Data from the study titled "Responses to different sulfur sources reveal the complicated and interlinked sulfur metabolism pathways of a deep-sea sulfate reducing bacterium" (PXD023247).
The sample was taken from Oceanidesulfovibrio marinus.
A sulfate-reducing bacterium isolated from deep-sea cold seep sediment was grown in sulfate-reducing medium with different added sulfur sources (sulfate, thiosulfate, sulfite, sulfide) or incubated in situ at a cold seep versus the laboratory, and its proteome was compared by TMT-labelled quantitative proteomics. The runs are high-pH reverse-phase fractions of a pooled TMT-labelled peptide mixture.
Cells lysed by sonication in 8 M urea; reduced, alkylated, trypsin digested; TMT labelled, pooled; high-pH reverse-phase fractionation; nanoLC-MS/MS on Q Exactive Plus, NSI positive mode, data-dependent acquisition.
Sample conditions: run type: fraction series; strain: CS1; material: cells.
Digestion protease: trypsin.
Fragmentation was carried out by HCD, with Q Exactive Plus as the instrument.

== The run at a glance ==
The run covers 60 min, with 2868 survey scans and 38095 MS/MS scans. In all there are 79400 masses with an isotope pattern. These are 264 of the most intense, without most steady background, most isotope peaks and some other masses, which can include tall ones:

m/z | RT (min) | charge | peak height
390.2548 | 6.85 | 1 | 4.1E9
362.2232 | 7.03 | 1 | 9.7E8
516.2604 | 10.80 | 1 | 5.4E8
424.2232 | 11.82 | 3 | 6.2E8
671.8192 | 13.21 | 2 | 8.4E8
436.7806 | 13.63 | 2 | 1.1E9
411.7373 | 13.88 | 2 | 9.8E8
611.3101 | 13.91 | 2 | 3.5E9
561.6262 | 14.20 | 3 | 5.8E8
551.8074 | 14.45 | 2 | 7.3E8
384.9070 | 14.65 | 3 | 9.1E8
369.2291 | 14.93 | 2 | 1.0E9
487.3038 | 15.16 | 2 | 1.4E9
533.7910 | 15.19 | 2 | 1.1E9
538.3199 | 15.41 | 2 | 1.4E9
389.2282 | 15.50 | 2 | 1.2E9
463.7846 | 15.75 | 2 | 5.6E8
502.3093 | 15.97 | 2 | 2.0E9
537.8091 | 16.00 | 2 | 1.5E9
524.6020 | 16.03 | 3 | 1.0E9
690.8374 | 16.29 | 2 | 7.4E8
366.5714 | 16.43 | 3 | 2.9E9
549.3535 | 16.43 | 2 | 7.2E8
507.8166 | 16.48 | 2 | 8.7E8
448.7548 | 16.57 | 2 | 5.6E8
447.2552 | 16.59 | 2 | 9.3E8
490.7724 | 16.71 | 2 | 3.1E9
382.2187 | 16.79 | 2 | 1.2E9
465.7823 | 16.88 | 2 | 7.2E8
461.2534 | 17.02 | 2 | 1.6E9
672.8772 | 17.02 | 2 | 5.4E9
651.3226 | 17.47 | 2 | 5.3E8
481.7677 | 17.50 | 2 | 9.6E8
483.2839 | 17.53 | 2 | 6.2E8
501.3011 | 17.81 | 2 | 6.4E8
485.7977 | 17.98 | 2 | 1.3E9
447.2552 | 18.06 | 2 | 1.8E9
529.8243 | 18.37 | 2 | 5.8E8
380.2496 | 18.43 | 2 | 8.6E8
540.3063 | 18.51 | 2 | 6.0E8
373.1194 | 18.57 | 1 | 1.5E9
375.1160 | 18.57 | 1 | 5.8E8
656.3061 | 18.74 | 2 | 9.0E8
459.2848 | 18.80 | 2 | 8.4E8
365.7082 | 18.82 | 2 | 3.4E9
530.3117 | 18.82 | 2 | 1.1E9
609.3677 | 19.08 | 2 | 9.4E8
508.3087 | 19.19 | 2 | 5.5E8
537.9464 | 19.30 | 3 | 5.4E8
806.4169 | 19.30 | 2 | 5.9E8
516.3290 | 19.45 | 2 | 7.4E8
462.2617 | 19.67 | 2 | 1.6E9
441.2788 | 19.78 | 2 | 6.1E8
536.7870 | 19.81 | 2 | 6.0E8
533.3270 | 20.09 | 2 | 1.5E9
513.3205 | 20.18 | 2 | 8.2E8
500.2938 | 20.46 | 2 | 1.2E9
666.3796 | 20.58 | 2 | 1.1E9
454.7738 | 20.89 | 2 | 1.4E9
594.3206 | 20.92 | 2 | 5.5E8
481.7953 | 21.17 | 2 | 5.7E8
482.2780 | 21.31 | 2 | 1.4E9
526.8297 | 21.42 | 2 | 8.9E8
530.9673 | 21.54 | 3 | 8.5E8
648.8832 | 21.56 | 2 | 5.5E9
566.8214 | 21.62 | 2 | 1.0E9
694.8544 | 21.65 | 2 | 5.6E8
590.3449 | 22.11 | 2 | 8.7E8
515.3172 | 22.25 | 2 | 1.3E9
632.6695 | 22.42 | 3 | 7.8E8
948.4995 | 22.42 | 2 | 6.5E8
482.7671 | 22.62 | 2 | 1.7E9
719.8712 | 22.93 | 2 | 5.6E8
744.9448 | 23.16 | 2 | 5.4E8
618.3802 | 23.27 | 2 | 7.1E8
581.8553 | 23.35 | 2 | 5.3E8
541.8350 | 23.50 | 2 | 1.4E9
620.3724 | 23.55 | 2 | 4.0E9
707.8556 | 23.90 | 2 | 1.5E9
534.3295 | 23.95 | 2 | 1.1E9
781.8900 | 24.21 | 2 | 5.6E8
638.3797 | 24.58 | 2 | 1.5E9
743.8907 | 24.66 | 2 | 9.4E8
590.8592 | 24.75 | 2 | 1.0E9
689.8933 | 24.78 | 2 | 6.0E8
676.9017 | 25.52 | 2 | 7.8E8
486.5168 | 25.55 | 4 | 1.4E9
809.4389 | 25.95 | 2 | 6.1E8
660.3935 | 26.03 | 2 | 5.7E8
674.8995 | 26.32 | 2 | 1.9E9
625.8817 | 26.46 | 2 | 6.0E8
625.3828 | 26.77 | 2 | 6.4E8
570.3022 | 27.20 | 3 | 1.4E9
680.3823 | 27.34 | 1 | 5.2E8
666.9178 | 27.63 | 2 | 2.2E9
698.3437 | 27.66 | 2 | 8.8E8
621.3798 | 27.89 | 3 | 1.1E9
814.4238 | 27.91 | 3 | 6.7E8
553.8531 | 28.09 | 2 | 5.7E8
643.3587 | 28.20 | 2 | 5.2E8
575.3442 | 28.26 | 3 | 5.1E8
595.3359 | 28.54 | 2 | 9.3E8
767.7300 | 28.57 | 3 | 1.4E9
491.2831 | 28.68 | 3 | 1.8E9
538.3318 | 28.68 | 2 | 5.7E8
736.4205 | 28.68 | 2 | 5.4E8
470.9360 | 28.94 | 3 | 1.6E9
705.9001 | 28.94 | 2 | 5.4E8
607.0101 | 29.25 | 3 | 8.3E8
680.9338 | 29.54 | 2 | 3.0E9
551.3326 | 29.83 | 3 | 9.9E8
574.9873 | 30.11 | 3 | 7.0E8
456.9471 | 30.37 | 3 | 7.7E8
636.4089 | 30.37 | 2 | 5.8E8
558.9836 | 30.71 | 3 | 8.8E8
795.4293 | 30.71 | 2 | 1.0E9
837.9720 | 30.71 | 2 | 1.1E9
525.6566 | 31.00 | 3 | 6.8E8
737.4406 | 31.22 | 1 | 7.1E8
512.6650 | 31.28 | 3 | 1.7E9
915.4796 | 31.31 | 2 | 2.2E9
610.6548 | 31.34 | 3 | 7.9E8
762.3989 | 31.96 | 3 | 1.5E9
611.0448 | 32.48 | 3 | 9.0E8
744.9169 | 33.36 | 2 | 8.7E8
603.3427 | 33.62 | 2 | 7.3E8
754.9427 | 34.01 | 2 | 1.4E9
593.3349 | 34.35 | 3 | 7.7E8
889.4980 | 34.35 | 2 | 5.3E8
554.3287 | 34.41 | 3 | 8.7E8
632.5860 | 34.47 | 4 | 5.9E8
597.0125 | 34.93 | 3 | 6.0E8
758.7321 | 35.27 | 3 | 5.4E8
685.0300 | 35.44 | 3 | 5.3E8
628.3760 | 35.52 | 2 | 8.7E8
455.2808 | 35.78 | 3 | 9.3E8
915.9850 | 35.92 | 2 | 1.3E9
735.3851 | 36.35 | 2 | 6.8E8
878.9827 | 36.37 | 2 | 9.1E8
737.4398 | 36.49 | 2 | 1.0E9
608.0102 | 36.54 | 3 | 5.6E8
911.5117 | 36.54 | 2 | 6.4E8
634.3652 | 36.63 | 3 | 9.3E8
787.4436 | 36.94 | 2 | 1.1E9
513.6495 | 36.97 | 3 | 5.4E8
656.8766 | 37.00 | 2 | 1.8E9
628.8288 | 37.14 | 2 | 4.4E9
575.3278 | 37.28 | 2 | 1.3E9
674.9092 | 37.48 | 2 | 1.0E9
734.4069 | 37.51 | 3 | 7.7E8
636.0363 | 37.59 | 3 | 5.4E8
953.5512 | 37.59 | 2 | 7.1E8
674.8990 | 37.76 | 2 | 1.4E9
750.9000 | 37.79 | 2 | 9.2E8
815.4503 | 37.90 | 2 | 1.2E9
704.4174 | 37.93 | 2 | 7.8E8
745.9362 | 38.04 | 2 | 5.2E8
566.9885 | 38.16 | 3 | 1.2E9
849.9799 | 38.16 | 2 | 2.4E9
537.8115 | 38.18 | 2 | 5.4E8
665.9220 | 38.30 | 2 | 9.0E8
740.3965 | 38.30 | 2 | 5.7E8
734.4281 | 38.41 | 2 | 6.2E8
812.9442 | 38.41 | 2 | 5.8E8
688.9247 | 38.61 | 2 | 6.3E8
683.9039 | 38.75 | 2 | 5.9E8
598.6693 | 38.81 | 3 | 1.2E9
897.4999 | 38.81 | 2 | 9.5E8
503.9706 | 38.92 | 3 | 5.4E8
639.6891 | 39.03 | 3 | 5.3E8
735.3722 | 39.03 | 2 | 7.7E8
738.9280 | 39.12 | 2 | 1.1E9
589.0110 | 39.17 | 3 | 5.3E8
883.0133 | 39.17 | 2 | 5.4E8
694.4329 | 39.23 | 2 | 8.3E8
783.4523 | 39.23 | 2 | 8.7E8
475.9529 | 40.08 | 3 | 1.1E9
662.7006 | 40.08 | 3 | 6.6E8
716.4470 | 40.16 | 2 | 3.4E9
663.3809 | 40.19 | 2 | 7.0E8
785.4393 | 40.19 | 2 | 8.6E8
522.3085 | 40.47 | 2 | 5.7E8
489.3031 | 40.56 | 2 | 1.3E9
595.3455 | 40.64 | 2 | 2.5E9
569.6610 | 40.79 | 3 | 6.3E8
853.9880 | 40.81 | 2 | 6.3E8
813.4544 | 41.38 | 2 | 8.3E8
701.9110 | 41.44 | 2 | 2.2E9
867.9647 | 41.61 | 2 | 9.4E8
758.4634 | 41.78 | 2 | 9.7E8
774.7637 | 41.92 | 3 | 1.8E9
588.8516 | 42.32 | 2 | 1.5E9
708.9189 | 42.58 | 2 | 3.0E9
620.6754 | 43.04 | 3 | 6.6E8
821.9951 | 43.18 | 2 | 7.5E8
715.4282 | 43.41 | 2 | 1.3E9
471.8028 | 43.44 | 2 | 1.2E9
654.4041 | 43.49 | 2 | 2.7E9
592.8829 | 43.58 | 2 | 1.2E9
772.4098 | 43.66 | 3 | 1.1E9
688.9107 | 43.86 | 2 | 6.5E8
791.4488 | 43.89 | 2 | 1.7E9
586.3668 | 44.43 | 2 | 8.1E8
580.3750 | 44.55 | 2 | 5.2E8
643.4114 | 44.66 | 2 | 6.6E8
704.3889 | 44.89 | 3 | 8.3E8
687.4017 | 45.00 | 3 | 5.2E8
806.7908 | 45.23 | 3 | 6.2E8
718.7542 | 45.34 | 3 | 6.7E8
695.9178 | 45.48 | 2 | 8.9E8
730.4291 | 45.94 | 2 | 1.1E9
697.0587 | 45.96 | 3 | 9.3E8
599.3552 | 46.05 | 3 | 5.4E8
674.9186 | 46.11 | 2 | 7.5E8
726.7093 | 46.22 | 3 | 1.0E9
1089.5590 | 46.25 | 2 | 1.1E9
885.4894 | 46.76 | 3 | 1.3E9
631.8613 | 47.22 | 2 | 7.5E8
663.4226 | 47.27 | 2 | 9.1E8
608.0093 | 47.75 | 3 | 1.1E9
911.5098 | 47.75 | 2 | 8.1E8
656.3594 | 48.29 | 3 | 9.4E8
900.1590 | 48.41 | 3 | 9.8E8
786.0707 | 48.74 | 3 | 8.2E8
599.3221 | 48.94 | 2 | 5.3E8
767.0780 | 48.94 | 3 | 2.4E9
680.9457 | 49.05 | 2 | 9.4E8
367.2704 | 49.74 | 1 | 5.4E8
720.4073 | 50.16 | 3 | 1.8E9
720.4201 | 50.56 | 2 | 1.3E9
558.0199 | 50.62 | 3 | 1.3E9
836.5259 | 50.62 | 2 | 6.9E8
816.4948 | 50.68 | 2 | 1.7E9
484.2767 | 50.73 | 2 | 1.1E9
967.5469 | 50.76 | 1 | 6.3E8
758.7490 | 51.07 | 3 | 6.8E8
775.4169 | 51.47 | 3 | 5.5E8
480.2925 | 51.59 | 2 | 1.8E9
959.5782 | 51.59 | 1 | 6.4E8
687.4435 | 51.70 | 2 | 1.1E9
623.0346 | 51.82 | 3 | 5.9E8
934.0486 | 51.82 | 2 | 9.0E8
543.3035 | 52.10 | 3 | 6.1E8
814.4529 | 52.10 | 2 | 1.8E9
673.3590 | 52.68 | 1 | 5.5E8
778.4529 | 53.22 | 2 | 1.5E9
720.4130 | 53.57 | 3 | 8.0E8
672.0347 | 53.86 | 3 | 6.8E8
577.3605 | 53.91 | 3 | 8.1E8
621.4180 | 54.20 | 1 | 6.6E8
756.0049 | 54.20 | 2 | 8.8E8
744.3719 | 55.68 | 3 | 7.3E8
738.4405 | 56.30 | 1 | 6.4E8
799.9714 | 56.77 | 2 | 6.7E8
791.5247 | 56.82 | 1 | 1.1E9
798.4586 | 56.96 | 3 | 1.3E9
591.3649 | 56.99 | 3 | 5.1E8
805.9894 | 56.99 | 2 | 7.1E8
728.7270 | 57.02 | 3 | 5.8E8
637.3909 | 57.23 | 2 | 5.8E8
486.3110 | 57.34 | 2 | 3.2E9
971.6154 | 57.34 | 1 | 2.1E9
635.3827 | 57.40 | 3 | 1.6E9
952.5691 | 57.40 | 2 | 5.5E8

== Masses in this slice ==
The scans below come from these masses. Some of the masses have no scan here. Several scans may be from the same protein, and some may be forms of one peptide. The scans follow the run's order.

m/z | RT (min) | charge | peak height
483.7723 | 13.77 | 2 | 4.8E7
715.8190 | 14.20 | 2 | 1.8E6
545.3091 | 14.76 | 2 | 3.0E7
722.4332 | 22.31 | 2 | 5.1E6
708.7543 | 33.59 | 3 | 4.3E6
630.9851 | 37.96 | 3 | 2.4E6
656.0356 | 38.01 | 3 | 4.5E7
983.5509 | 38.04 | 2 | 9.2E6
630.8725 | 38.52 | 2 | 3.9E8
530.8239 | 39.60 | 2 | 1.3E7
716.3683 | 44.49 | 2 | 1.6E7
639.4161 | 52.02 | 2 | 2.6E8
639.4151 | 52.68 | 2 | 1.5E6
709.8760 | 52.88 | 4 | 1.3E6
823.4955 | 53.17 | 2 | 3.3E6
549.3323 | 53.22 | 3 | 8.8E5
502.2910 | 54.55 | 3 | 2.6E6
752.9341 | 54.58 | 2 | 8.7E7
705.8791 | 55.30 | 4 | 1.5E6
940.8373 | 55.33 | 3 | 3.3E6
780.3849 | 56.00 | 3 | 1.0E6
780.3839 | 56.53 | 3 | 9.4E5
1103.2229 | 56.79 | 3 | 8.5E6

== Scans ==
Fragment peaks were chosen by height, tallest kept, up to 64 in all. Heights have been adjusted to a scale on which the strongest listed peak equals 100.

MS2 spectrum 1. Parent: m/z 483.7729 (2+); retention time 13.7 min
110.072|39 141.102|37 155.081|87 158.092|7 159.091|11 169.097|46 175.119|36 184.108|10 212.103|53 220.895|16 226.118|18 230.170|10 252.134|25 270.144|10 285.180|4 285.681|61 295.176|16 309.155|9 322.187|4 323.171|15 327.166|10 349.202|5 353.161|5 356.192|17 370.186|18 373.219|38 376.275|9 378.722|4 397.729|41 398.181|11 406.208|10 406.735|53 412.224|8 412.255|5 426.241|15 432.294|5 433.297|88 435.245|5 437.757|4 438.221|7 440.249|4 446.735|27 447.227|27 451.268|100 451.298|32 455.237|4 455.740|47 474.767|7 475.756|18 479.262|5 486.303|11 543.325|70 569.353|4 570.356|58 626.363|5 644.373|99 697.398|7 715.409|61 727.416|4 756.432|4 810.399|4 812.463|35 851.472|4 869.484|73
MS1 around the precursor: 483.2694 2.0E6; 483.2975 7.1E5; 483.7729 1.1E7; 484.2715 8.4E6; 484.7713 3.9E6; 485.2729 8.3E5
Peptide call: unassigned

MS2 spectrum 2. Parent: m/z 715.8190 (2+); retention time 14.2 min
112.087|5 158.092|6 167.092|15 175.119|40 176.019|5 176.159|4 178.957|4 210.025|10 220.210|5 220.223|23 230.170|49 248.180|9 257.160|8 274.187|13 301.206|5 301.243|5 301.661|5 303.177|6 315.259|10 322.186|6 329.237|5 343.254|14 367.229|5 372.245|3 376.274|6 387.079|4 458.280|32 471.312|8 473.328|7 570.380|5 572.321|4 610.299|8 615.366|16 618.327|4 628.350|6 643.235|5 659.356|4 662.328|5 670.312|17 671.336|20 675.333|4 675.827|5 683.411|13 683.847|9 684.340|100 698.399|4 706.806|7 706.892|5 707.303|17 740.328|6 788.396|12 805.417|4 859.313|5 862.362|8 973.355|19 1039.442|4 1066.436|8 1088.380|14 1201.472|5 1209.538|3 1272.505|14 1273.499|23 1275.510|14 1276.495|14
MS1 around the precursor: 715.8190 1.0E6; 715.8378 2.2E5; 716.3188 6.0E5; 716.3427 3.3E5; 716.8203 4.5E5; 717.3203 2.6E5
Peptide call: unassigned

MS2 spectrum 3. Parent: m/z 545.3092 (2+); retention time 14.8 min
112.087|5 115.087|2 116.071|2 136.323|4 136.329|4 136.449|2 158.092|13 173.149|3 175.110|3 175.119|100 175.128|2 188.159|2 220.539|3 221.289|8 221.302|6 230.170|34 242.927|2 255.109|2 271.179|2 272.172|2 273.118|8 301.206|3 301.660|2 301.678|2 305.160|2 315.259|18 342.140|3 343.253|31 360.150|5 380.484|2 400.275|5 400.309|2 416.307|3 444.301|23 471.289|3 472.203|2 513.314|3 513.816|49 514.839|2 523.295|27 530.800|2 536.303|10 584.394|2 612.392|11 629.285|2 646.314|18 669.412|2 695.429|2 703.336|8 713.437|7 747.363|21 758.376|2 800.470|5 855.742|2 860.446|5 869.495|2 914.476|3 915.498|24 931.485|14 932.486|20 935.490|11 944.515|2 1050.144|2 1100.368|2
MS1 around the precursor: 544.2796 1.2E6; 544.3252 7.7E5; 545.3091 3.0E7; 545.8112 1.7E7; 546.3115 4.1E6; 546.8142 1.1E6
Peptide call: [TMT6plex]-ITPATSDR
How sure: 0.85
Source protein: Mannitol dehydrogenase family protein (E8L03_11675, A0ABX6NG03)
Fragment assignments: 112.087 imm. R-NH3, 158.092 y(1)-NH3, 175.119 y(1), 230.170 intact tag, 273.118 y(2)-NH3, 315.259 a(1), 343.253 b(1), 360.150 y(3)-NH3, 416.307 a(2), 444.301 b(2), 472.203 int PATSD, 536.303 precursor-H2O(2+), 584.394 a(4), 612.392 b(4), 629.285 y(6)-NH3, 646.314 y(6), 695.429 b(5)-H2O, 713.437 b(5), 747.363 y(7), 800.470 b(6), 915.498 b(7)

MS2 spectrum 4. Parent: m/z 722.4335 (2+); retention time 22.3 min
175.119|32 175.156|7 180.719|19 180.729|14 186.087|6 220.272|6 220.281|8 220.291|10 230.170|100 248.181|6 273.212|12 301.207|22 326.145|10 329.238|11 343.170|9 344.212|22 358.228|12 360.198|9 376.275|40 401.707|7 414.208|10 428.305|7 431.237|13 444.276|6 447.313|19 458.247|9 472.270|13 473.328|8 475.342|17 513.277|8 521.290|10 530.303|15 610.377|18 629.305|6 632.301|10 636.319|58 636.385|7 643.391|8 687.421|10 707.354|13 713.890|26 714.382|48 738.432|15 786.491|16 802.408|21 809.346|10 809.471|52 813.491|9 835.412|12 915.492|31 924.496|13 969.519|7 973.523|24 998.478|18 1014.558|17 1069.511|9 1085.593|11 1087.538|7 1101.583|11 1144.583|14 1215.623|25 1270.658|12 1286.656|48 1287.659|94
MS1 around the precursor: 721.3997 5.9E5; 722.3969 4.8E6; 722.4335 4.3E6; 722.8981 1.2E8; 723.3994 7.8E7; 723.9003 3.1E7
Peptide call: [TMT6plex]-VVSQNPDVK[TMT6plex]
How sure: 0.75
Source protein: ParB/Sulfiredoxin domain-containing protein (E8L03_15305, A0ABX6NI30), if the peptide is right
Fragment assignments: 230.170 intact tag, 329.238 b(1), 344.212 y(4)(2+), 376.275 y(1), 428.305 b(2), 475.342 y(2), 643.391 b(4), 687.421 y(4), 969.519 b(7)

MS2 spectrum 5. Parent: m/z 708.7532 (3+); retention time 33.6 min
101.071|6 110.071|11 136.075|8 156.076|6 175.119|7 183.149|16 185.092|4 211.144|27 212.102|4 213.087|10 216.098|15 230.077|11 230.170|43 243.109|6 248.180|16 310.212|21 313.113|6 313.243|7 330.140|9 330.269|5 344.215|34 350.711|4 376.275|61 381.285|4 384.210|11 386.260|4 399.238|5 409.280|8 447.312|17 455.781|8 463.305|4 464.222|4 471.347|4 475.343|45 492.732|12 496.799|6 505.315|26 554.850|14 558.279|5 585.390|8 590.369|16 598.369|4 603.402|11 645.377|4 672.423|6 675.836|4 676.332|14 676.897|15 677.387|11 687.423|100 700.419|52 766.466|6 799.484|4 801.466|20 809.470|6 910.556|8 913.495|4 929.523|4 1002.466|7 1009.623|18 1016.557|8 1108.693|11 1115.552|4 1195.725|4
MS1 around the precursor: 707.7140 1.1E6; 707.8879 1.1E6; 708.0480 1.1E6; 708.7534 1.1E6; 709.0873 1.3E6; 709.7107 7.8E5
Peptide call: DNLK[TMT6plex]PLVVSQNPDVK[TMT6plex]
How sure: 0.99
Source protein: ParB/Sulfiredoxin domain-containing protein (E8L03_15305, A0ABX6NI30)
Fragment assignments: 101.071 imm. Q, 183.149 int PL-CO, 185.092 int PD-CO, 211.144 int PL, 212.102 int NP, 213.087 int PD, 216.098 int SQ, 230.077 b(2), 230.170 intact tag, 243.109 int QN, 310.212 int PLV, 330.140 int SQN, 344.215 y(4)(2+), 350.711 b(4)(2+), 376.275 y(1), 399.238 b(5)(2+), 409.280 int PLVV, 455.781 b(6)(2+), 471.347 int LK[TMT6plex], 475.343 y(2), 496.799 b(7)-NH3(2+), 505.315 b(7)(2+), 554.850 b(8)(2+), 585.390 int NLK[TMT6plex], 590.369 y(3), 598.369 b(9)(2+), 672.423 a(4), 687.423 y(4), 700.419 b(4), 801.466 y(5), 910.556 b(6), 929.523 y(6), 1009.623 b(7), 1016.557 y(7), 1108.693 b(8), 1195.725 b(9)

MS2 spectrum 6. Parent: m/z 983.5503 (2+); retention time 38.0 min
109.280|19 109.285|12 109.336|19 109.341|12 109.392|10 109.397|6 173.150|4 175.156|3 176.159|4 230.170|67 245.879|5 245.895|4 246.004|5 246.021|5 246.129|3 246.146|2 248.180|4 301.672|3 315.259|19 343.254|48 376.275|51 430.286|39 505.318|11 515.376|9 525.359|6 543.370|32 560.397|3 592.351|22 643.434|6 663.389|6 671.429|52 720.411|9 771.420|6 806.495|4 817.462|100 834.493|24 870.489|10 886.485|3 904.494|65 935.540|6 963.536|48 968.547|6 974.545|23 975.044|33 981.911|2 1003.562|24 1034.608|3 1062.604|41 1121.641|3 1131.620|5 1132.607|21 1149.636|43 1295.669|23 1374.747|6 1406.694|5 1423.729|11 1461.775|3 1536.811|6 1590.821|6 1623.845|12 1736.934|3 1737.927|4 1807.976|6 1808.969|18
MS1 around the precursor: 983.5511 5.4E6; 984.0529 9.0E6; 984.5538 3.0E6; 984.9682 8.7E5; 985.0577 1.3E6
Peptide call: [TMT6plex]-LSLQYEVSPGASEK[TMT6plex]
How sure: 0.99
Source protein: ParB/Sulfiredoxin domain-containing protein (E8L03_15305, A0ABX6NI30)
Fragment assignments: 230.170 intact tag, 315.259 a(1), 343.254 b(1), 376.275 y(1), 430.286 b(2), 505.318 y(2), 515.376 a(3), 525.359 b(3)-H2O, 543.370 b(3), 592.351 y(3), 643.434 a(4), 663.389 y(4), 671.429 b(4), 720.411 y(5), 806.495 a(5), 817.462 y(6), 834.493 b(5), 886.485 y(7)-H2O, 904.494 y(7), 935.540 a(6), 963.536 b(6), 974.545 precursor-H2O(2+), 975.044 precursor-NH3(2+), 1003.562 y(8), 1034.608 a(7), 1062.604 b(7), 1121.641 a(8), 1131.620 b(8)-H2O, 1132.607 y(9), 1149.636 b(8), 1295.669 y(10), 1374.747 b(11), 1406.694 y(11)-NH3, 1423.729 y(11), 1461.775 b(12), 1536.811 y(12), 1590.821 b(13), 1623.845 y(13)

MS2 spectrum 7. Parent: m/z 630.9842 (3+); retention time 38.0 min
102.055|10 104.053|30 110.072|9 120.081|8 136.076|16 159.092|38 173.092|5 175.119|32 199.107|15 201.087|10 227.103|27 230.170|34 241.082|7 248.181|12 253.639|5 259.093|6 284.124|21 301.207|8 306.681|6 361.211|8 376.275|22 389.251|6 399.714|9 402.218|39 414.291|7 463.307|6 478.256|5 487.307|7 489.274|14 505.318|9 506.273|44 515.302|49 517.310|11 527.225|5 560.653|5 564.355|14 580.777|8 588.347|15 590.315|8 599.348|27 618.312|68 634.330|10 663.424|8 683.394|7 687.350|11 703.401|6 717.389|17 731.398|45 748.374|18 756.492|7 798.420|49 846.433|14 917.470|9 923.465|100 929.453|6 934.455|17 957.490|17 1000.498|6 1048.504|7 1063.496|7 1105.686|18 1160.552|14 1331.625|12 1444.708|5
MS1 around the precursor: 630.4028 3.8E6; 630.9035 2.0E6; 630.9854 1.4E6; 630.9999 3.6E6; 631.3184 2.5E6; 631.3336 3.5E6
Peptide call: [TMT6plex]-MQELPEWNQPAYR
How sure: 0.99
Source protein: Dolichyl-diphosphooligosaccharide--protein glycosyltransferase (DQK91_08235, A0A6P1ZJ06)
Fragment assignments: 102.055 imm. E, 104.053 imm. M, 136.076 imm. Y, 159.092 imm. W, 175.119 y(1), 230.170 intact tag, 253.639 y(4)(2+), 361.211 b(1), 489.274 b(2), 506.273 y(4), 527.225 int PEWN, 580.777 y(9)(2+), 590.315 a(3), 618.312 b(3), 634.330 y(5), 703.401 a(4), 731.398 b(4), 748.374 y(6), 934.455 y(7), 957.490 b(6), 1063.496 y(8), 1160.552 y(9)

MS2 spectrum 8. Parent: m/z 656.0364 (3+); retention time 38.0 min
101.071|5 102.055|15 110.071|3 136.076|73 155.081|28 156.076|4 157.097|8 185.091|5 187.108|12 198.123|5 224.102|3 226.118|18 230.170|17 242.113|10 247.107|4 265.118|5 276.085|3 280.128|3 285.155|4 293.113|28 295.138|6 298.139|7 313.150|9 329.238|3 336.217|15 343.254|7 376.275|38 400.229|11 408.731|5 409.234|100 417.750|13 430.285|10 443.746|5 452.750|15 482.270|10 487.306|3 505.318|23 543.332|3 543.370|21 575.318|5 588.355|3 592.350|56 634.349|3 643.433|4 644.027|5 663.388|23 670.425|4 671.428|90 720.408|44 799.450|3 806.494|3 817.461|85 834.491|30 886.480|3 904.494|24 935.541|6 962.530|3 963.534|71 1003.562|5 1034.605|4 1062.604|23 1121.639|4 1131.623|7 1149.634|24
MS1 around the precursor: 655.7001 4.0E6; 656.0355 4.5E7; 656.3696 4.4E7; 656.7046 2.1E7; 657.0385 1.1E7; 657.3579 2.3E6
Same neutral mass as scan 6, at another charge and at about the same time. The peaks in common include that scan's y(1), y(2), y(3), y(4), y(5), y(6), y(7) and y(8).
Peptide call: [TMT6plex]-LSLQYEVSPGASEK[TMT6plex]
How sure: 0.99
Source protein: ParB/Sulfiredoxin domain-containing protein (E8L03_15305, A0ABX6NI30)
Fragment assignments: 101.071 imm. Q, 102.055 imm. E, 136.076 imm. Y, 155.081 int PG, 157.097 int SP-CO, 185.091 int SP, 187.108 int VS, 224.102 int SPG-H2O, 226.118 int PGA, 230.170 intact tag, 242.113 int SPG, 265.118 int YE-CO, 293.113 int YE, 313.150 int SPGA, 343.254 b(1), 376.275 y(1), 400.229 y(6)-H2O(2+), 409.234 y(6)(2+), 430.285 b(2), 443.746 y(7)-H2O(2+), 452.750 y(7)(2+), 487.306 y(2)-H2O, 505.318 y(2), 543.370 b(3), 575.318 y(3)-NH3, 592.350 y(3), 643.433 a(4), 663.388 y(4), 671.428 b(4), 720.408 y(5), 799.450 y(6)-H2O, 806.494 a(5), 817.461 y(6), 834.491 b(5), 886.480 y(7)-H2O, 904.494 y(7), 935.541 a(6), 963.534 b(6), 1003.562 y(8), 1034.605 a(7), 1062.604 b(7), 1121.639 a(8), 1131.623 b(8)-H2O, 1149.634 b(8)

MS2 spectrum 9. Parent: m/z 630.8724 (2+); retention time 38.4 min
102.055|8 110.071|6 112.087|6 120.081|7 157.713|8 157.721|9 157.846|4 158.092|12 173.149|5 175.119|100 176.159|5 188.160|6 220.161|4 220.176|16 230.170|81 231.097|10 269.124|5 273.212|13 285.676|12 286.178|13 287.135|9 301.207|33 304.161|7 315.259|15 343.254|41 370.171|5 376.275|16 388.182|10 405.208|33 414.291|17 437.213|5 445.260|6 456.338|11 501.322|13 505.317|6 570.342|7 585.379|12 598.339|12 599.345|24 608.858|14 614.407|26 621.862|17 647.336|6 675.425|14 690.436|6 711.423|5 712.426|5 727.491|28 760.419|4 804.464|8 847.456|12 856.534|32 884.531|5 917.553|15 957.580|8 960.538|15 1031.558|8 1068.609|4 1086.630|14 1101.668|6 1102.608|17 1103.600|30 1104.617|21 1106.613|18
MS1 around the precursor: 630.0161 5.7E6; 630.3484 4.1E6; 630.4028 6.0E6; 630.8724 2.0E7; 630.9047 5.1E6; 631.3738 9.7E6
Peptide call: [TMT6plex]-ALSLLETER
How sure: 0.99
Source protein: ParB/Sulfiredoxin domain-containing protein (E8L03_15305, A0ABX6NI30)
Fragment assignments: 102.055 imm. E, 112.087 imm. R-NH3, 158.092 y(1)-NH3, 175.119 y(1), 230.170 intact tag, 231.097 int ET, 273.212 a(1), 287.135 y(2)-NH3, 301.207 b(1), 304.161 y(2), 388.182 y(3)-NH3, 405.208 y(3), 414.291 b(2), 501.322 b(3), 614.407 b(4), 621.862 precursor-H2O(2+), 647.336 y(5), 727.491 b(5), 760.419 y(6), 847.456 y(7), 856.534 b(6), 957.580 b(7), 960.538 y(8), 1068.609 b(8)-H2O, 1086.630 b(8)

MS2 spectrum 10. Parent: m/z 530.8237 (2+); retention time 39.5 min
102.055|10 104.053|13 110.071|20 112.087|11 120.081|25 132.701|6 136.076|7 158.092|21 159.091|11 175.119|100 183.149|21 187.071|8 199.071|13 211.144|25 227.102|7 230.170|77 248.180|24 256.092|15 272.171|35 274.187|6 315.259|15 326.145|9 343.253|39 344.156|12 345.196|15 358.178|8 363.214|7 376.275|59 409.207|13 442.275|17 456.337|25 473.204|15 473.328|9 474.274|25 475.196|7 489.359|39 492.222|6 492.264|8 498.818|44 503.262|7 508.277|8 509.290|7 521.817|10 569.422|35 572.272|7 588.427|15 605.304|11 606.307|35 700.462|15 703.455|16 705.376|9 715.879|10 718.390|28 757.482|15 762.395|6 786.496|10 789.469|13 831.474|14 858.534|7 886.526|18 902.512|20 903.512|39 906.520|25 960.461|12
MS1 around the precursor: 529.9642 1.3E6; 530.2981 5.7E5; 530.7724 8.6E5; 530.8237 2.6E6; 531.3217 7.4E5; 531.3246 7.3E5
Peptide call: [TMT6plex]-LILMGER
How sure: 0.99
Source protein: Glycine/sarcosine/betaine reductase complex selenoprotein A (DQK91_08085, A0A6P1ZKB5)
Fragment assignments: 102.055 imm. E, 104.053 imm. M, 112.087 imm. R-NH3, 158.092 y(1)-NH3, 175.119 y(1), 230.170 intact tag, 315.259 a(1), 343.253 b(1), 344.156 y(3)-NH3, 456.337 b(2), 475.196 y(4)-NH3, 492.222 y(4), 521.817 precursor-H2O(2+), 569.422 b(3), 605.304 y(5), 700.462 b(4), 718.390 y(6), 757.482 b(5), 858.534 a(6), 886.526 b(6)

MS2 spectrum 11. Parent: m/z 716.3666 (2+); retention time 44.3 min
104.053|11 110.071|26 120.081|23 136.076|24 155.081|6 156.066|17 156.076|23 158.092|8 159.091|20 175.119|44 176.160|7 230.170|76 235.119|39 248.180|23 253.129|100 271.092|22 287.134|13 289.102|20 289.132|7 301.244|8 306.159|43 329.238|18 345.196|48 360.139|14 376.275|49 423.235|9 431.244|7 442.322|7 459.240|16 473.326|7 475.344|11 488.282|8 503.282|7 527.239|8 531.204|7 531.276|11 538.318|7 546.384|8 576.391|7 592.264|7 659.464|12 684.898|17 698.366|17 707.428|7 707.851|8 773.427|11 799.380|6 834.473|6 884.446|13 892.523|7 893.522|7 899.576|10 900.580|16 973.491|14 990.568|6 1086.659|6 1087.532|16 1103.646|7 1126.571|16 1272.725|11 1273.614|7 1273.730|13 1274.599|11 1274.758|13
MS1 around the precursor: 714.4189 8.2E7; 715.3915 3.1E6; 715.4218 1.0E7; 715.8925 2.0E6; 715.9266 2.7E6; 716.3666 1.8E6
Peptide call: [TMT6plex]-DNPAAWLEMR
How sure: 0.99
Source protein: Mannitol dehydrogenase family protein (E8L03_11675, A0ABX6NG03)
Fragment assignments: 104.053 imm. M, 158.092 y(1)-NH3, 159.091 imm. W, 175.119 y(1), 230.170 intact tag, 289.132 y(2)-NH3, 306.159 y(2), 345.196 b(1), 431.244 a(2), 459.240 b(2), 698.366 b(5), 707.851 precursor-NH3(2+), 884.446 b(6), 973.491 y(8), 1087.532 y(9), 1126.571 b(8)

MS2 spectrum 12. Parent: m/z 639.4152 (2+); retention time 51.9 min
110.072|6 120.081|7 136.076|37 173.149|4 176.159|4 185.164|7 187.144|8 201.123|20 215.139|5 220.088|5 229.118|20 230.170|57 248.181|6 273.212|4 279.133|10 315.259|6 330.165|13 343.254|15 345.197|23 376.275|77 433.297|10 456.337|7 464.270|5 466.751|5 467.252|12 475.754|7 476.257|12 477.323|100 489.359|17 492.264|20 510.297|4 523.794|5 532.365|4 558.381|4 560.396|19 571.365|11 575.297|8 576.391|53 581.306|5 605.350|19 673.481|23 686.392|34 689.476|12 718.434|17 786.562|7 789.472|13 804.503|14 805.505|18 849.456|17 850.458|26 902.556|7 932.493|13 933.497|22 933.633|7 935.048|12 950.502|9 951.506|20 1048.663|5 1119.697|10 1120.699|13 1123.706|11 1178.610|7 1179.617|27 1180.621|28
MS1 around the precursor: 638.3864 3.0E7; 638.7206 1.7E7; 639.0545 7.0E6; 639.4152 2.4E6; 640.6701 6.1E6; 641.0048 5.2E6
Peptide call: [TMT6plex]-DFILALK[TMT6plex]
How sure: 0.99
Source protein: ParB/Sulfiredoxin domain-containing protein (E8L03_15305, A0ABX6NI30)
Fragment assignments: 120.081 imm. F, 230.170 intact tag, 345.197 b(1), 376.275 y(1), 464.270 a(2), 489.359 y(2), 492.264 b(2), 560.396 y(3), 605.350 b(3), 673.481 y(4), 718.434 b(4), 786.562 y(5), 789.472 b(5), 902.556 b(6), 933.633 y(6)

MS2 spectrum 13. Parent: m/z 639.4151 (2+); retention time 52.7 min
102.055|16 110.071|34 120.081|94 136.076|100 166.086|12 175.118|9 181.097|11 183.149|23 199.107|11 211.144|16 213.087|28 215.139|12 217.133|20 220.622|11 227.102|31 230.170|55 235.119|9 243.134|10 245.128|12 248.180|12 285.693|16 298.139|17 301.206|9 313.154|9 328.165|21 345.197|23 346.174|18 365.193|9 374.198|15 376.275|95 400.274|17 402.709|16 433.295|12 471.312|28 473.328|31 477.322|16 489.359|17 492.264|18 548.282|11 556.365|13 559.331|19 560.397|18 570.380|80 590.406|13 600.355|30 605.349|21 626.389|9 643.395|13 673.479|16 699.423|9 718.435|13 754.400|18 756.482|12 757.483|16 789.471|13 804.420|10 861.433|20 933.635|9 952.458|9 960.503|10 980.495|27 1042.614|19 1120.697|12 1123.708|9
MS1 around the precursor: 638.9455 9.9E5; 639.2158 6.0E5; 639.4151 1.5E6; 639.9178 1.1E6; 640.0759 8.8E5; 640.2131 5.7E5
Same precursor as scan 12. The peaks in common include scan 12's b(3), b(4), b(5), y(1), y(2), y(3), y(4) and y(6).
Peptide call: [TMT6plex]-DFILALK[TMT6plex]
How sure: 0.99
Source protein: ParB/Sulfiredoxin domain-containing protein (E8L03_15305, A0ABX6NI30)
Fragment assignments: 120.081 imm. F, 230.170 intact tag, 345.197 b(1), 376.275 y(1), 489.359 y(2), 492.264 b(2), 560.397 y(3), 605.349 b(3), 673.479 y(4), 718.435 b(4), 789.471 b(5), 933.635 y(6)
Likely interfering peptide: [TMT6plex]-AVAEM[Oxidation]GGVPDPFTLELAEPEALHPPK[TMT6plex], 5+, precursor 638.75. Ions: 400.274 b(2), 471.312 b(3), 473.328 y(2), 570.380 y(3), 600.355 b(4), 861.433 b(7), 960.503 b(8)

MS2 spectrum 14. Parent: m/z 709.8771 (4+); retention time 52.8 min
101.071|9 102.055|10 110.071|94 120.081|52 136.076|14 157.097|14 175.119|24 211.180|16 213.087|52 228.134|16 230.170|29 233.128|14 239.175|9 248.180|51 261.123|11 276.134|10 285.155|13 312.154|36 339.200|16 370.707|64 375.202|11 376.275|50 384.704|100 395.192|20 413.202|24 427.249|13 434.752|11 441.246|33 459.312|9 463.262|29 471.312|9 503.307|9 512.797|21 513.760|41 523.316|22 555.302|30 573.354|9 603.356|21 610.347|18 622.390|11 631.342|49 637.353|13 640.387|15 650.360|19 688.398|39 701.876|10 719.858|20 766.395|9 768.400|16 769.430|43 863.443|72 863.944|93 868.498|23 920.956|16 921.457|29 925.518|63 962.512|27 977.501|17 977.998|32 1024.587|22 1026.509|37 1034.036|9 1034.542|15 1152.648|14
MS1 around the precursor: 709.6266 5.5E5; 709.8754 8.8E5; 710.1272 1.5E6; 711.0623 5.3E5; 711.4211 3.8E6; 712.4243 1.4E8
Peptide call: [TMT6plex]-PALEEVGVQFVPDVTPYENM[Oxidation]K[TMT6plex]
How sure: 0.99
Source protein: Mannitol dehydrogenase family protein (E8L03_11675, A0ABX6NG03)
Fragment assignments: 101.071 imm. Q, 102.055 imm. E, 120.081 imm. F, 136.076 imm. Y, 230.170 intact tag, 285.155 int GVQ, 312.154 int VPD, 375.202 int VQF, 376.275 y(1), 413.202 int PDVT, 459.312 y(2)-CH4SO, 513.760 y(6)(2+), 523.316 y(2), 573.354 y(3)-CH4SO, 637.353 y(3), 640.387 b(4), 719.858 y(10)(2+), 766.395 y(4), 769.430 b(5), 868.498 b(6), 925.518 b(7), 962.512 y(6)-CH4SO, 1024.587 b(8), 1026.509 y(6), 1034.542 y(16)(2+), 1152.648 b(9)

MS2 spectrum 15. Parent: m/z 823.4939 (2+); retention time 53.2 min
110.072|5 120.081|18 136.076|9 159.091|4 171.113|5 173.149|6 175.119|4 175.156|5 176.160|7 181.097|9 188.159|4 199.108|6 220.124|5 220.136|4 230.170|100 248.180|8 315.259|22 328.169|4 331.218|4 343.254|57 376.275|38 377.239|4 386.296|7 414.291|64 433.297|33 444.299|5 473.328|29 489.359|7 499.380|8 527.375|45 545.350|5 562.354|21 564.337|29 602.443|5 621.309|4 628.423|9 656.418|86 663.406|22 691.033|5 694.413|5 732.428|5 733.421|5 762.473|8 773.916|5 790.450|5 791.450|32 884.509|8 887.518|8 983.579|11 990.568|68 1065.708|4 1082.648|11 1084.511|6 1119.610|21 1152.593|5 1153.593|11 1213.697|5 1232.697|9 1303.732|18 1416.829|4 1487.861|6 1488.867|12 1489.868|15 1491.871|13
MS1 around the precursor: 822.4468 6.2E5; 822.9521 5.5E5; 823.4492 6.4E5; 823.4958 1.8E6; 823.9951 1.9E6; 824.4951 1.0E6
Peptide call: [TMT6plex]-LAIEPMVVMGK[TMT6plex]
How sure: 0.99
Source protein: ParB/Sulfiredoxin domain-containing protein (E8L03_15305, A0ABX6NI30)
Fragment assignments: 230.170 intact tag, 315.259 a(1), 328.169 int PMV, 343.254 b(1), 376.275 y(1), 386.296 a(2), 414.291 b(2), 433.297 y(2), 499.380 a(3), 527.375 b(3), 564.337 y(3), 628.423 a(4), 656.418 b(4), 663.406 y(4), 762.473 y(5), 884.509 b(6), 983.579 b(7), 990.568 y(7), 1082.648 b(8), 1119.610 y(8), 1213.697 b(9), 1232.697 y(9), 1303.732 y(10)

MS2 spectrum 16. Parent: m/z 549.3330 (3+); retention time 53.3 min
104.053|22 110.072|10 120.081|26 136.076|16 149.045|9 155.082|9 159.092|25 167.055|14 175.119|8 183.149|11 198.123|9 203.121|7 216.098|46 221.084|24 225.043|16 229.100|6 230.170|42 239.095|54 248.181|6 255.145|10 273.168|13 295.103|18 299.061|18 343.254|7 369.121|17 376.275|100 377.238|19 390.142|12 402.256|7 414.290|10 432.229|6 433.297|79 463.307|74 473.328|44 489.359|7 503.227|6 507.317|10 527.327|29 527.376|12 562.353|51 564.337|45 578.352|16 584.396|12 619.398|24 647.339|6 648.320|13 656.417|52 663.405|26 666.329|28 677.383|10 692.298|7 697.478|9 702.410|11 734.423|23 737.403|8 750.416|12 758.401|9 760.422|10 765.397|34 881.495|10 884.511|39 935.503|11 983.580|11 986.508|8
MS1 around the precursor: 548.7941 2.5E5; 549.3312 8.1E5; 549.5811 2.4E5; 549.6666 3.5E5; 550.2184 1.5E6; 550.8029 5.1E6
The same neutral mass as scan 15, at another charge and at about the same time. The peaks in common include scan 15's b(3), b(4), b(6), b(7), y(1), y(2), y(3) and y(4).
Peptide call: [TMT6plex]-LAIEPMVVMGK[TMT6plex]
How sure: 0.99
Source protein: ParB/Sulfiredoxin domain-containing protein (E8L03_15305, A0ABX6NI30)
Fragment assignments: 104.053 imm. M, 230.170 intact tag, 343.254 b(1), 376.275 y(1), 414.290 b(2), 433.297 y(2), 527.376 b(3), 564.337 y(3), 656.417 b(4), 663.405 y(4), 884.511 b(6), 983.580 b(7)

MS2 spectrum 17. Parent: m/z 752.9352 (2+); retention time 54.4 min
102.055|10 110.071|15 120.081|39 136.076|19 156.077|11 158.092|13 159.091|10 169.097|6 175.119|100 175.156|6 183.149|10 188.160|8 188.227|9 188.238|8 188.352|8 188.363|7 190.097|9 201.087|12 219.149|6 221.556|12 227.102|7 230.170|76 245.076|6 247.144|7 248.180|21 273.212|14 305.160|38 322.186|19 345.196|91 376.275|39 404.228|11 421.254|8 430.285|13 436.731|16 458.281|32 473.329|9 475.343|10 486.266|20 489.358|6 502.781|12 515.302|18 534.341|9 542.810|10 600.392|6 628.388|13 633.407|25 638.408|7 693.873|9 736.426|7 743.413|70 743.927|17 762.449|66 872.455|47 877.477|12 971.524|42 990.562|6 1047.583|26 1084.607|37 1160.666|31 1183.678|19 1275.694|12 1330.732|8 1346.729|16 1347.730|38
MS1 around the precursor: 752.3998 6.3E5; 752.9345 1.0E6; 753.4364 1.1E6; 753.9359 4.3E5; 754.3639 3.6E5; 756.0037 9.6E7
Peptide call: [TMT6plex]-DLGLDEVLVFR
How sure: 0.99
Source protein: ParB/Sulfiredoxin domain-containing protein (E8L03_15305, A0ABX6NI30)
Fragment assignments: 102.055 imm. E, 120.081 imm. F, 158.092 y(1)-NH3, 175.119 y(1), 219.149 int VF-CO, 230.170 intact tag, 245.076 int DE, 247.144 int VF, 305.160 y(2)-NH3, 322.186 y(2), 345.196 b(1), 404.228 y(3)-NH3, 421.254 y(3), 430.285 a(2), 458.281 b(2), 515.302 b(3), 534.341 y(4), 600.392 a(4), 628.388 b(4), 633.407 y(5), 743.413 b(5), 743.927 precursor-H2O(2+), 762.449 y(6), 872.455 b(6), 877.477 y(7), 971.524 b(7), 990.562 y(8), 1047.583 y(9), 1084.607 b(8), 1160.666 y(10), 1183.678 b(9), 1330.732 b(10)

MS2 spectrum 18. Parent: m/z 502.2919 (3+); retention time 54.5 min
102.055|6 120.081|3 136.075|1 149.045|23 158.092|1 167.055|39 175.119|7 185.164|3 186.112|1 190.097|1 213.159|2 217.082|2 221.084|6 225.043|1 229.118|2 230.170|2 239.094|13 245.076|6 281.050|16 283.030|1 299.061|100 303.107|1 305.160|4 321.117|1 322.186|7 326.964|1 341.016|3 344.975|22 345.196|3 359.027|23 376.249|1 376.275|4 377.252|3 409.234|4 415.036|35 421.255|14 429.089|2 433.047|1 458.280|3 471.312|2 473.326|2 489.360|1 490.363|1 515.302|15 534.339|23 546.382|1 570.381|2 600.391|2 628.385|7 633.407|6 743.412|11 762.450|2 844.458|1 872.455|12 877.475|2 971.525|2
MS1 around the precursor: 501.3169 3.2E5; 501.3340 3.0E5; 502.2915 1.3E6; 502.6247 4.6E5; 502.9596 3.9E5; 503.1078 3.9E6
Same neutral mass as scan 17, at another charge and at about the same time. Shared peaks include scan 17's b(7), y(1), y(2), y(3), y(4), y(5), y(6) and y(7).
Peptide call: [TMT6plex]-DLGLDEVLVFR
How sure: 0.99
Source protein: ParB/Sulfiredoxin domain-containing protein (E8L03_15305, A0ABX6NI30)
Fragment assignments: 102.055 imm. E, 120.081 imm. F, 158.092 y(1)-NH3, 175.119 y(1), 230.170 intact tag, 305.160 y(2)-NH3, 322.186 y(2), 345.196 b(1), 421.255 y(3), 458.280 b(2), 515.302 b(3), 534.339 y(4), 600.391 a(4), 628.385 b(4), 633.407 y(5), 743.412 b(5), 762.450 y(6), 844.458 a(6), 872.455 b(6), 877.475 y(7), 971.525 b(7)

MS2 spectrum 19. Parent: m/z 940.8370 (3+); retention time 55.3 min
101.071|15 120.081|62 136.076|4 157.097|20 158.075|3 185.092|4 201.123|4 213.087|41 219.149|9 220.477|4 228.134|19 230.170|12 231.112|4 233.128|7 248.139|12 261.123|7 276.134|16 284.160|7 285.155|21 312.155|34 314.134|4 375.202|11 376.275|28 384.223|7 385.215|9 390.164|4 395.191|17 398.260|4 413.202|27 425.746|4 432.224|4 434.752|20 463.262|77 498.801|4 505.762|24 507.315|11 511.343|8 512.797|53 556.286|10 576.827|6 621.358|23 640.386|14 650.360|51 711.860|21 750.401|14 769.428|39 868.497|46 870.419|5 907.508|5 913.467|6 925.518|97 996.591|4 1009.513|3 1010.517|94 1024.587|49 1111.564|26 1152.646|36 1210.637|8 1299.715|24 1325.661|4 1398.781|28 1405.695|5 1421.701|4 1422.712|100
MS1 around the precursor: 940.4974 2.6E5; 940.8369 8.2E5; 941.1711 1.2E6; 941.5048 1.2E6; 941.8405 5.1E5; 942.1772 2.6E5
Against scan 14, the neutral mass is about 15.99 Da lighter. Recurring here: that scan's b(4), b(5), b(6), b(7), b(8), b(9) and y(1). Shifted by that mass, divided by the ion's charge: scan 14's y(2) to 507.315, y(3) to 621.358, y(4) to 750.401, y(6) to 1010.517, y(6)(2+) to 505.762.
Peptide call: [TMT6plex]-PALEEVGVQFVPDVTPYENMK[TMT6plex]
How sure: 0.99
Source protein: Mannitol dehydrogenase family protein (E8L03_11675, A0ABX6NG03)
Fragment assignments: 101.071 imm. Q, 120.081 imm. F, 136.076 imm. Y, 157.097 int VG, 185.092 int PD-CO, 201.123 int VT, 213.087 int PD, 228.134 int VQ, 230.170 intact tag, 233.128 int PY-CO, 248.139 int QF-CO, 261.123 int PY, 276.134 int QF, 285.155 int GVQ, 312.155 int VPD, 375.202 int VQF, 376.275 y(1), 384.223 int VGVQ, 390.164 int PYE, 398.260 b(2), 413.202 int PDVT, 432.224 int GVQF, 505.762 y(6)(2+), 507.315 y(2), 511.343 b(3), 556.286 y(7)(2+), 621.358 y(3), 640.386 b(4), 711.860 y(10)(2+), 750.401 y(4), 769.428 b(5), 868.497 b(6), 907.508 b(7)-H2O, 913.467 y(5), 925.518 b(7), 996.591 a(8), 1010.517 y(6), 1024.587 b(8), 1111.564 y(7), 1152.646 b(9), 1210.637 y(8), 1299.715 b(10), 1325.661 y(9), 1398.781 b(11), 1405.695 y(10)-NH3, 1422.712 y(10)

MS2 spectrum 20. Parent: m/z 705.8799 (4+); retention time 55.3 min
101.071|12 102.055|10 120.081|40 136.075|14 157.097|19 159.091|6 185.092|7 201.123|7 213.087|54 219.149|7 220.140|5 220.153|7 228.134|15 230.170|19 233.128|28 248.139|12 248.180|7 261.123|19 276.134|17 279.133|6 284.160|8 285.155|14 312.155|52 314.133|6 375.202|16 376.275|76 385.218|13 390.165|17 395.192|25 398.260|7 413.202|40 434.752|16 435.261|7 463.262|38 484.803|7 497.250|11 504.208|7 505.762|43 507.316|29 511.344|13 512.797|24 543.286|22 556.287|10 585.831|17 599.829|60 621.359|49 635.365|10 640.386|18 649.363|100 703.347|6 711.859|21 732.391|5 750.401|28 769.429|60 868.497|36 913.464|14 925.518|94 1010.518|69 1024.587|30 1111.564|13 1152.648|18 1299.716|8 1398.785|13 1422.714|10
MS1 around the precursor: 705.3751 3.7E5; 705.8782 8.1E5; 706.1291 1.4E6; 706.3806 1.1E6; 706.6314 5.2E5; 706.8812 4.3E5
Same neutral mass as scan 19, in a different charge state and at about the same time. Shared peaks include that scan's y(4), y(5), y(6), y(6)(2+), y(7), y(7)(2+), y(10) and y(10)(2+).
Peptide call: [TMT6plex]-PALEEVGVQFVPDVTPYENMK[TMT6plex]
How sure: 0.99
Source protein: Mannitol dehydrogenase family protein (E8L03_11675, A0ABX6NG03)
Fragment assignments: 101.071 imm. Q, 102.055 imm. E, 120.081 imm. F, 136.075 imm. Y, 157.097 int VG, 185.092 int PD-CO, 201.123 int VT, 213.087 int PD, 228.134 int VQ, 230.170 intact tag, 233.128 int PY-CO, 248.139 int QF-CO, 261.123 int PY, 276.134 int QF, 285.155 int GVQ, 312.155 int VPD, 375.202 int VQF, 376.275 y(1), 390.165 int PYE, 398.260 b(2), 413.202 int PDVT, 497.250 y(6)-NH3(2+), 504.208 int PYEN, 505.762 y(6)(2+), 507.316 y(2), 511.344 b(3), 556.287 y(7)(2+), 621.359 y(3), 640.386 b(4), 703.347 y(10)-NH3(2+), 711.859 y(10)(2+), 732.391 y(4)-H2O, 750.401 y(4), 769.429 b(5), 868.497 b(6), 913.464 y(5), 925.518 b(7), 1010.518 y(6), 1024.587 b(8), 1111.564 y(7), 1152.648 b(9), 1299.716 b(10), 1398.785 b(11), 1422.714 y(10)

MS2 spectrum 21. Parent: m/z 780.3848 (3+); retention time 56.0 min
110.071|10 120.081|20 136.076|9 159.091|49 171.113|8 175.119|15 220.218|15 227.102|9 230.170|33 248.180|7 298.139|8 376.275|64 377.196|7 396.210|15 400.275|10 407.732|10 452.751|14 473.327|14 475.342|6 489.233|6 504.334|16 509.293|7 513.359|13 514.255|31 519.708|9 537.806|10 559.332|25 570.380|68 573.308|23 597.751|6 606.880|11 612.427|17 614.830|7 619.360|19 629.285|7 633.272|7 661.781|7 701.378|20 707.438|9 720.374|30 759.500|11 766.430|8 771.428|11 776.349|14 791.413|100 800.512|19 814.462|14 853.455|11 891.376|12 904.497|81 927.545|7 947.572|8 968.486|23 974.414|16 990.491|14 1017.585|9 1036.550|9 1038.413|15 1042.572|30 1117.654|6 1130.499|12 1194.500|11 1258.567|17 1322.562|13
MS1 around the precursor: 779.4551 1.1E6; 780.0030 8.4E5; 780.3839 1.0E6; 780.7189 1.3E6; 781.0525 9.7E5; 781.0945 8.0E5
Peptide call: [TMT6plex]-DLDFAIIGAGVM[Oxidation]DFDHAMR
How sure: 0.99
Source protein: Mannitol dehydrogenase family protein (E8L03_11675, A0ABX6NG03)
Fragment assignments: 110.071 imm. H, 120.081 imm. F, 175.119 y(1), 230.170 intact tag, 377.196 y(3), 514.255 y(4), 519.708 y(8)(2+), 573.308 b(3), 597.751 y(10)(2+), 629.285 y(5), 633.272 y(11)(2+), 661.781 y(12)(2+), 720.374 b(4), 776.349 y(6), 791.413 b(5), 891.376 y(7), 904.497 b(6), 974.414 y(8)-CH4SO, 1017.585 b(7), 1038.413 y(8), 1130.499 y(10)-CH4SO, 1194.500 y(10), 1258.567 y(12)-CH4SO, 1322.562 y(12)
Likely interfering peptide: [TMT6plex]-GILVFPEVVK[TMT6plex], 2+, precursor 780.00. Ions: 376.275 y(1), 400.275 b(2), 475.342 y(2), 513.359 b(3), 612.427 b(4), 759.500 b(5), 800.512 y(5), 947.572 y(6)

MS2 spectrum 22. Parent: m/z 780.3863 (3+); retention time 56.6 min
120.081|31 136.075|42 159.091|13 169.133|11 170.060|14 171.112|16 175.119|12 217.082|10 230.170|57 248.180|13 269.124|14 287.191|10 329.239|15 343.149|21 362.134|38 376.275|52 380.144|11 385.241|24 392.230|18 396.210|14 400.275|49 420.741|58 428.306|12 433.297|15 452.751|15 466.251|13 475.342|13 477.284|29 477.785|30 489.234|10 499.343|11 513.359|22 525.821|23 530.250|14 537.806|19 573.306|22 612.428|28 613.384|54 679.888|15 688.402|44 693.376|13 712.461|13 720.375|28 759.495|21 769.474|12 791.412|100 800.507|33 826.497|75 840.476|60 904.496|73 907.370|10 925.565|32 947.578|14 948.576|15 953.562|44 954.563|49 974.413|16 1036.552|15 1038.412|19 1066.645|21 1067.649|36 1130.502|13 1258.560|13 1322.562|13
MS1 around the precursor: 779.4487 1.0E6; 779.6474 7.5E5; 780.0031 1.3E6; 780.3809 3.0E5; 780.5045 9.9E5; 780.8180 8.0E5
Same precursor as scan 21. A modification may sit on another residue here, which would move the fragments between the two sites. Recurring here: that scan's b(3), b(4), b(5), b(6), y(1), y(8) and y(12).
Peptide call: [TMT6plex]-DLDFAIIGAGVMDFDHAM[Oxidation]R
How sure: 0.99
Source protein: Mannitol dehydrogenase family protein (E8L03_11675, A0ABX6NG03)
Fragment assignments: 120.081 imm. F, 175.119 y(1), 230.170 intact tag, 466.251 y(4)-CH4SO, 530.250 y(4), 573.306 b(3), 720.375 b(4), 791.412 b(5), 904.496 b(6), 907.370 y(7), 974.413 y(8)-CH4SO, 1038.412 y(8), 1130.502 y(10)-CH4SO, 1258.560 y(12)-CH4SO, 1322.562 y(12)
Likely interfering peptide: [TMT6plex]-GILVFPEVVK[TMT6plex], 2+, precursor 780.00. Ions: 376.275 y(1), 400.275 b(2), 475.342 y(2), 513.359 b(3), 612.428 b(4), 759.495 b(5), 800.507 y(5), 947.578 y(6)

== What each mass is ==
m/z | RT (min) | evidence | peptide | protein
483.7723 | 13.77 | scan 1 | unassigned | -
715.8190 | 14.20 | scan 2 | unassigned | -
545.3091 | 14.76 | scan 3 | [TMT6plex]-ITPATSDR | Mannitol dehydrogenase family protein (A0ABX6NG03)
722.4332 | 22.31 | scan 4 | [TMT6plex]-VVSQNPDVK[TMT6plex] (uncertain) | ParB/Sulfiredoxin domain-containing protein (A0ABX6NI30), if the peptide is right
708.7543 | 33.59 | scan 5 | DNLK[TMT6plex]PLVVSQNPDVK[TMT6plex] | ParB/Sulfiredoxin domain-containing protein (A0ABX6NI30)
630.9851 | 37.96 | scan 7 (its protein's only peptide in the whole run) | [TMT6plex]-MQELPEWNQPAYR | Dolichyl-diphosphooligosaccharide--protein glycosyltransferase (A0A6P1ZJ06) (rests on one peptide)
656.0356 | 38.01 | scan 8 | [TMT6plex]-LSLQYEVSPGASEK[TMT6plex] | ParB/Sulfiredoxin domain-containing protein (A0ABX6NI30)
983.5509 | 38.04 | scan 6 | [TMT6plex]-LSLQYEVSPGASEK[TMT6plex] | ParB/Sulfiredoxin domain-containing protein (A0ABX6NI30)
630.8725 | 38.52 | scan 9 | [TMT6plex]-ALSLLETER | ParB/Sulfiredoxin domain-containing protein (A0ABX6NI30)
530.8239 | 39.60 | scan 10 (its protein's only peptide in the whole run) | [TMT6plex]-LILMGER | Glycine/sarcosine/betaine reductase complex selenoprotein A (A0A6P1ZKB5) (rests on one peptide)
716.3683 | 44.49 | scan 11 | [TMT6plex]-DNPAAWLEMR | Mannitol dehydrogenase family protein (A0ABX6NG03)
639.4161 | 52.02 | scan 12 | [TMT6plex]-DFILALK[TMT6plex] | ParB/Sulfiredoxin domain-containing protein (A0ABX6NI30)
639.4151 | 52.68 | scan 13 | [TMT6plex]-DFILALK[TMT6plex] | ParB/Sulfiredoxin domain-containing protein (A0ABX6NI30)
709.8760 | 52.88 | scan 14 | [TMT6plex]-PALEEVGVQFVPDVTPYENM[Oxidation]K[TMT6plex] | Mannitol dehydrogenase family protein (A0ABX6NG03)
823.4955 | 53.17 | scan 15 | [TMT6plex]-LAIEPMVVMGK[TMT6plex] | ParB/Sulfiredoxin domain-containing protein (A0ABX6NI30)
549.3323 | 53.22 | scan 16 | [TMT6plex]-LAIEPMVVMGK[TMT6plex] | ParB/Sulfiredoxin domain-containing protein (A0ABX6NI30)
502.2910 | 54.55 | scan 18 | [TMT6plex]-DLGLDEVLVFR | ParB/Sulfiredoxin domain-containing protein (A0ABX6NI30)
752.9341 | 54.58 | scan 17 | [TMT6plex]-DLGLDEVLVFR | ParB/Sulfiredoxin domain-containing protein (A0ABX6NI30)
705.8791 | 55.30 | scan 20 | [TMT6plex]-PALEEVGVQFVPDVTPYENMK[TMT6plex] | Mannitol dehydrogenase family protein (A0ABX6NG03)
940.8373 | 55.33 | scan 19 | [TMT6plex]-PALEEVGVQFVPDVTPYENMK[TMT6plex] | Mannitol dehydrogenase family protein (A0ABX6NG03)
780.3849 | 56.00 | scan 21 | [TMT6plex]-DLDFAIIGAGVM[Oxidation]DFDHAMR | Mannitol dehydrogenase family protein (A0ABX6NG03)
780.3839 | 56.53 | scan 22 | [TMT6plex]-DLDFAIIGAGVMDFDHAM[Oxidation]R | Mannitol dehydrogenase family protein (A0ABX6NG03)
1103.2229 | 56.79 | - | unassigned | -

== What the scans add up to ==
- Scans 3, 11, 14, 19, 20, 21 and 22: 4 peptides of Mannitol dehydrogenase family protein (E8L03_11675, A0ABX6NG03). These scans cover residues 57-75, 232-239, 275-295 and 443-452 of its 492 residues.
- Scans 5, 6, 8, 9, 12, 13, 15, 16, 17 and 18: 6 peptides of ParB/Sulfiredoxin domain-containing protein (E8L03_15305, A0ABX6NI30). These scans cover residues 31-51, 69-79, 119-129, 270-284 and 295-303 of its 375 residues. Scan 4 may belong here too.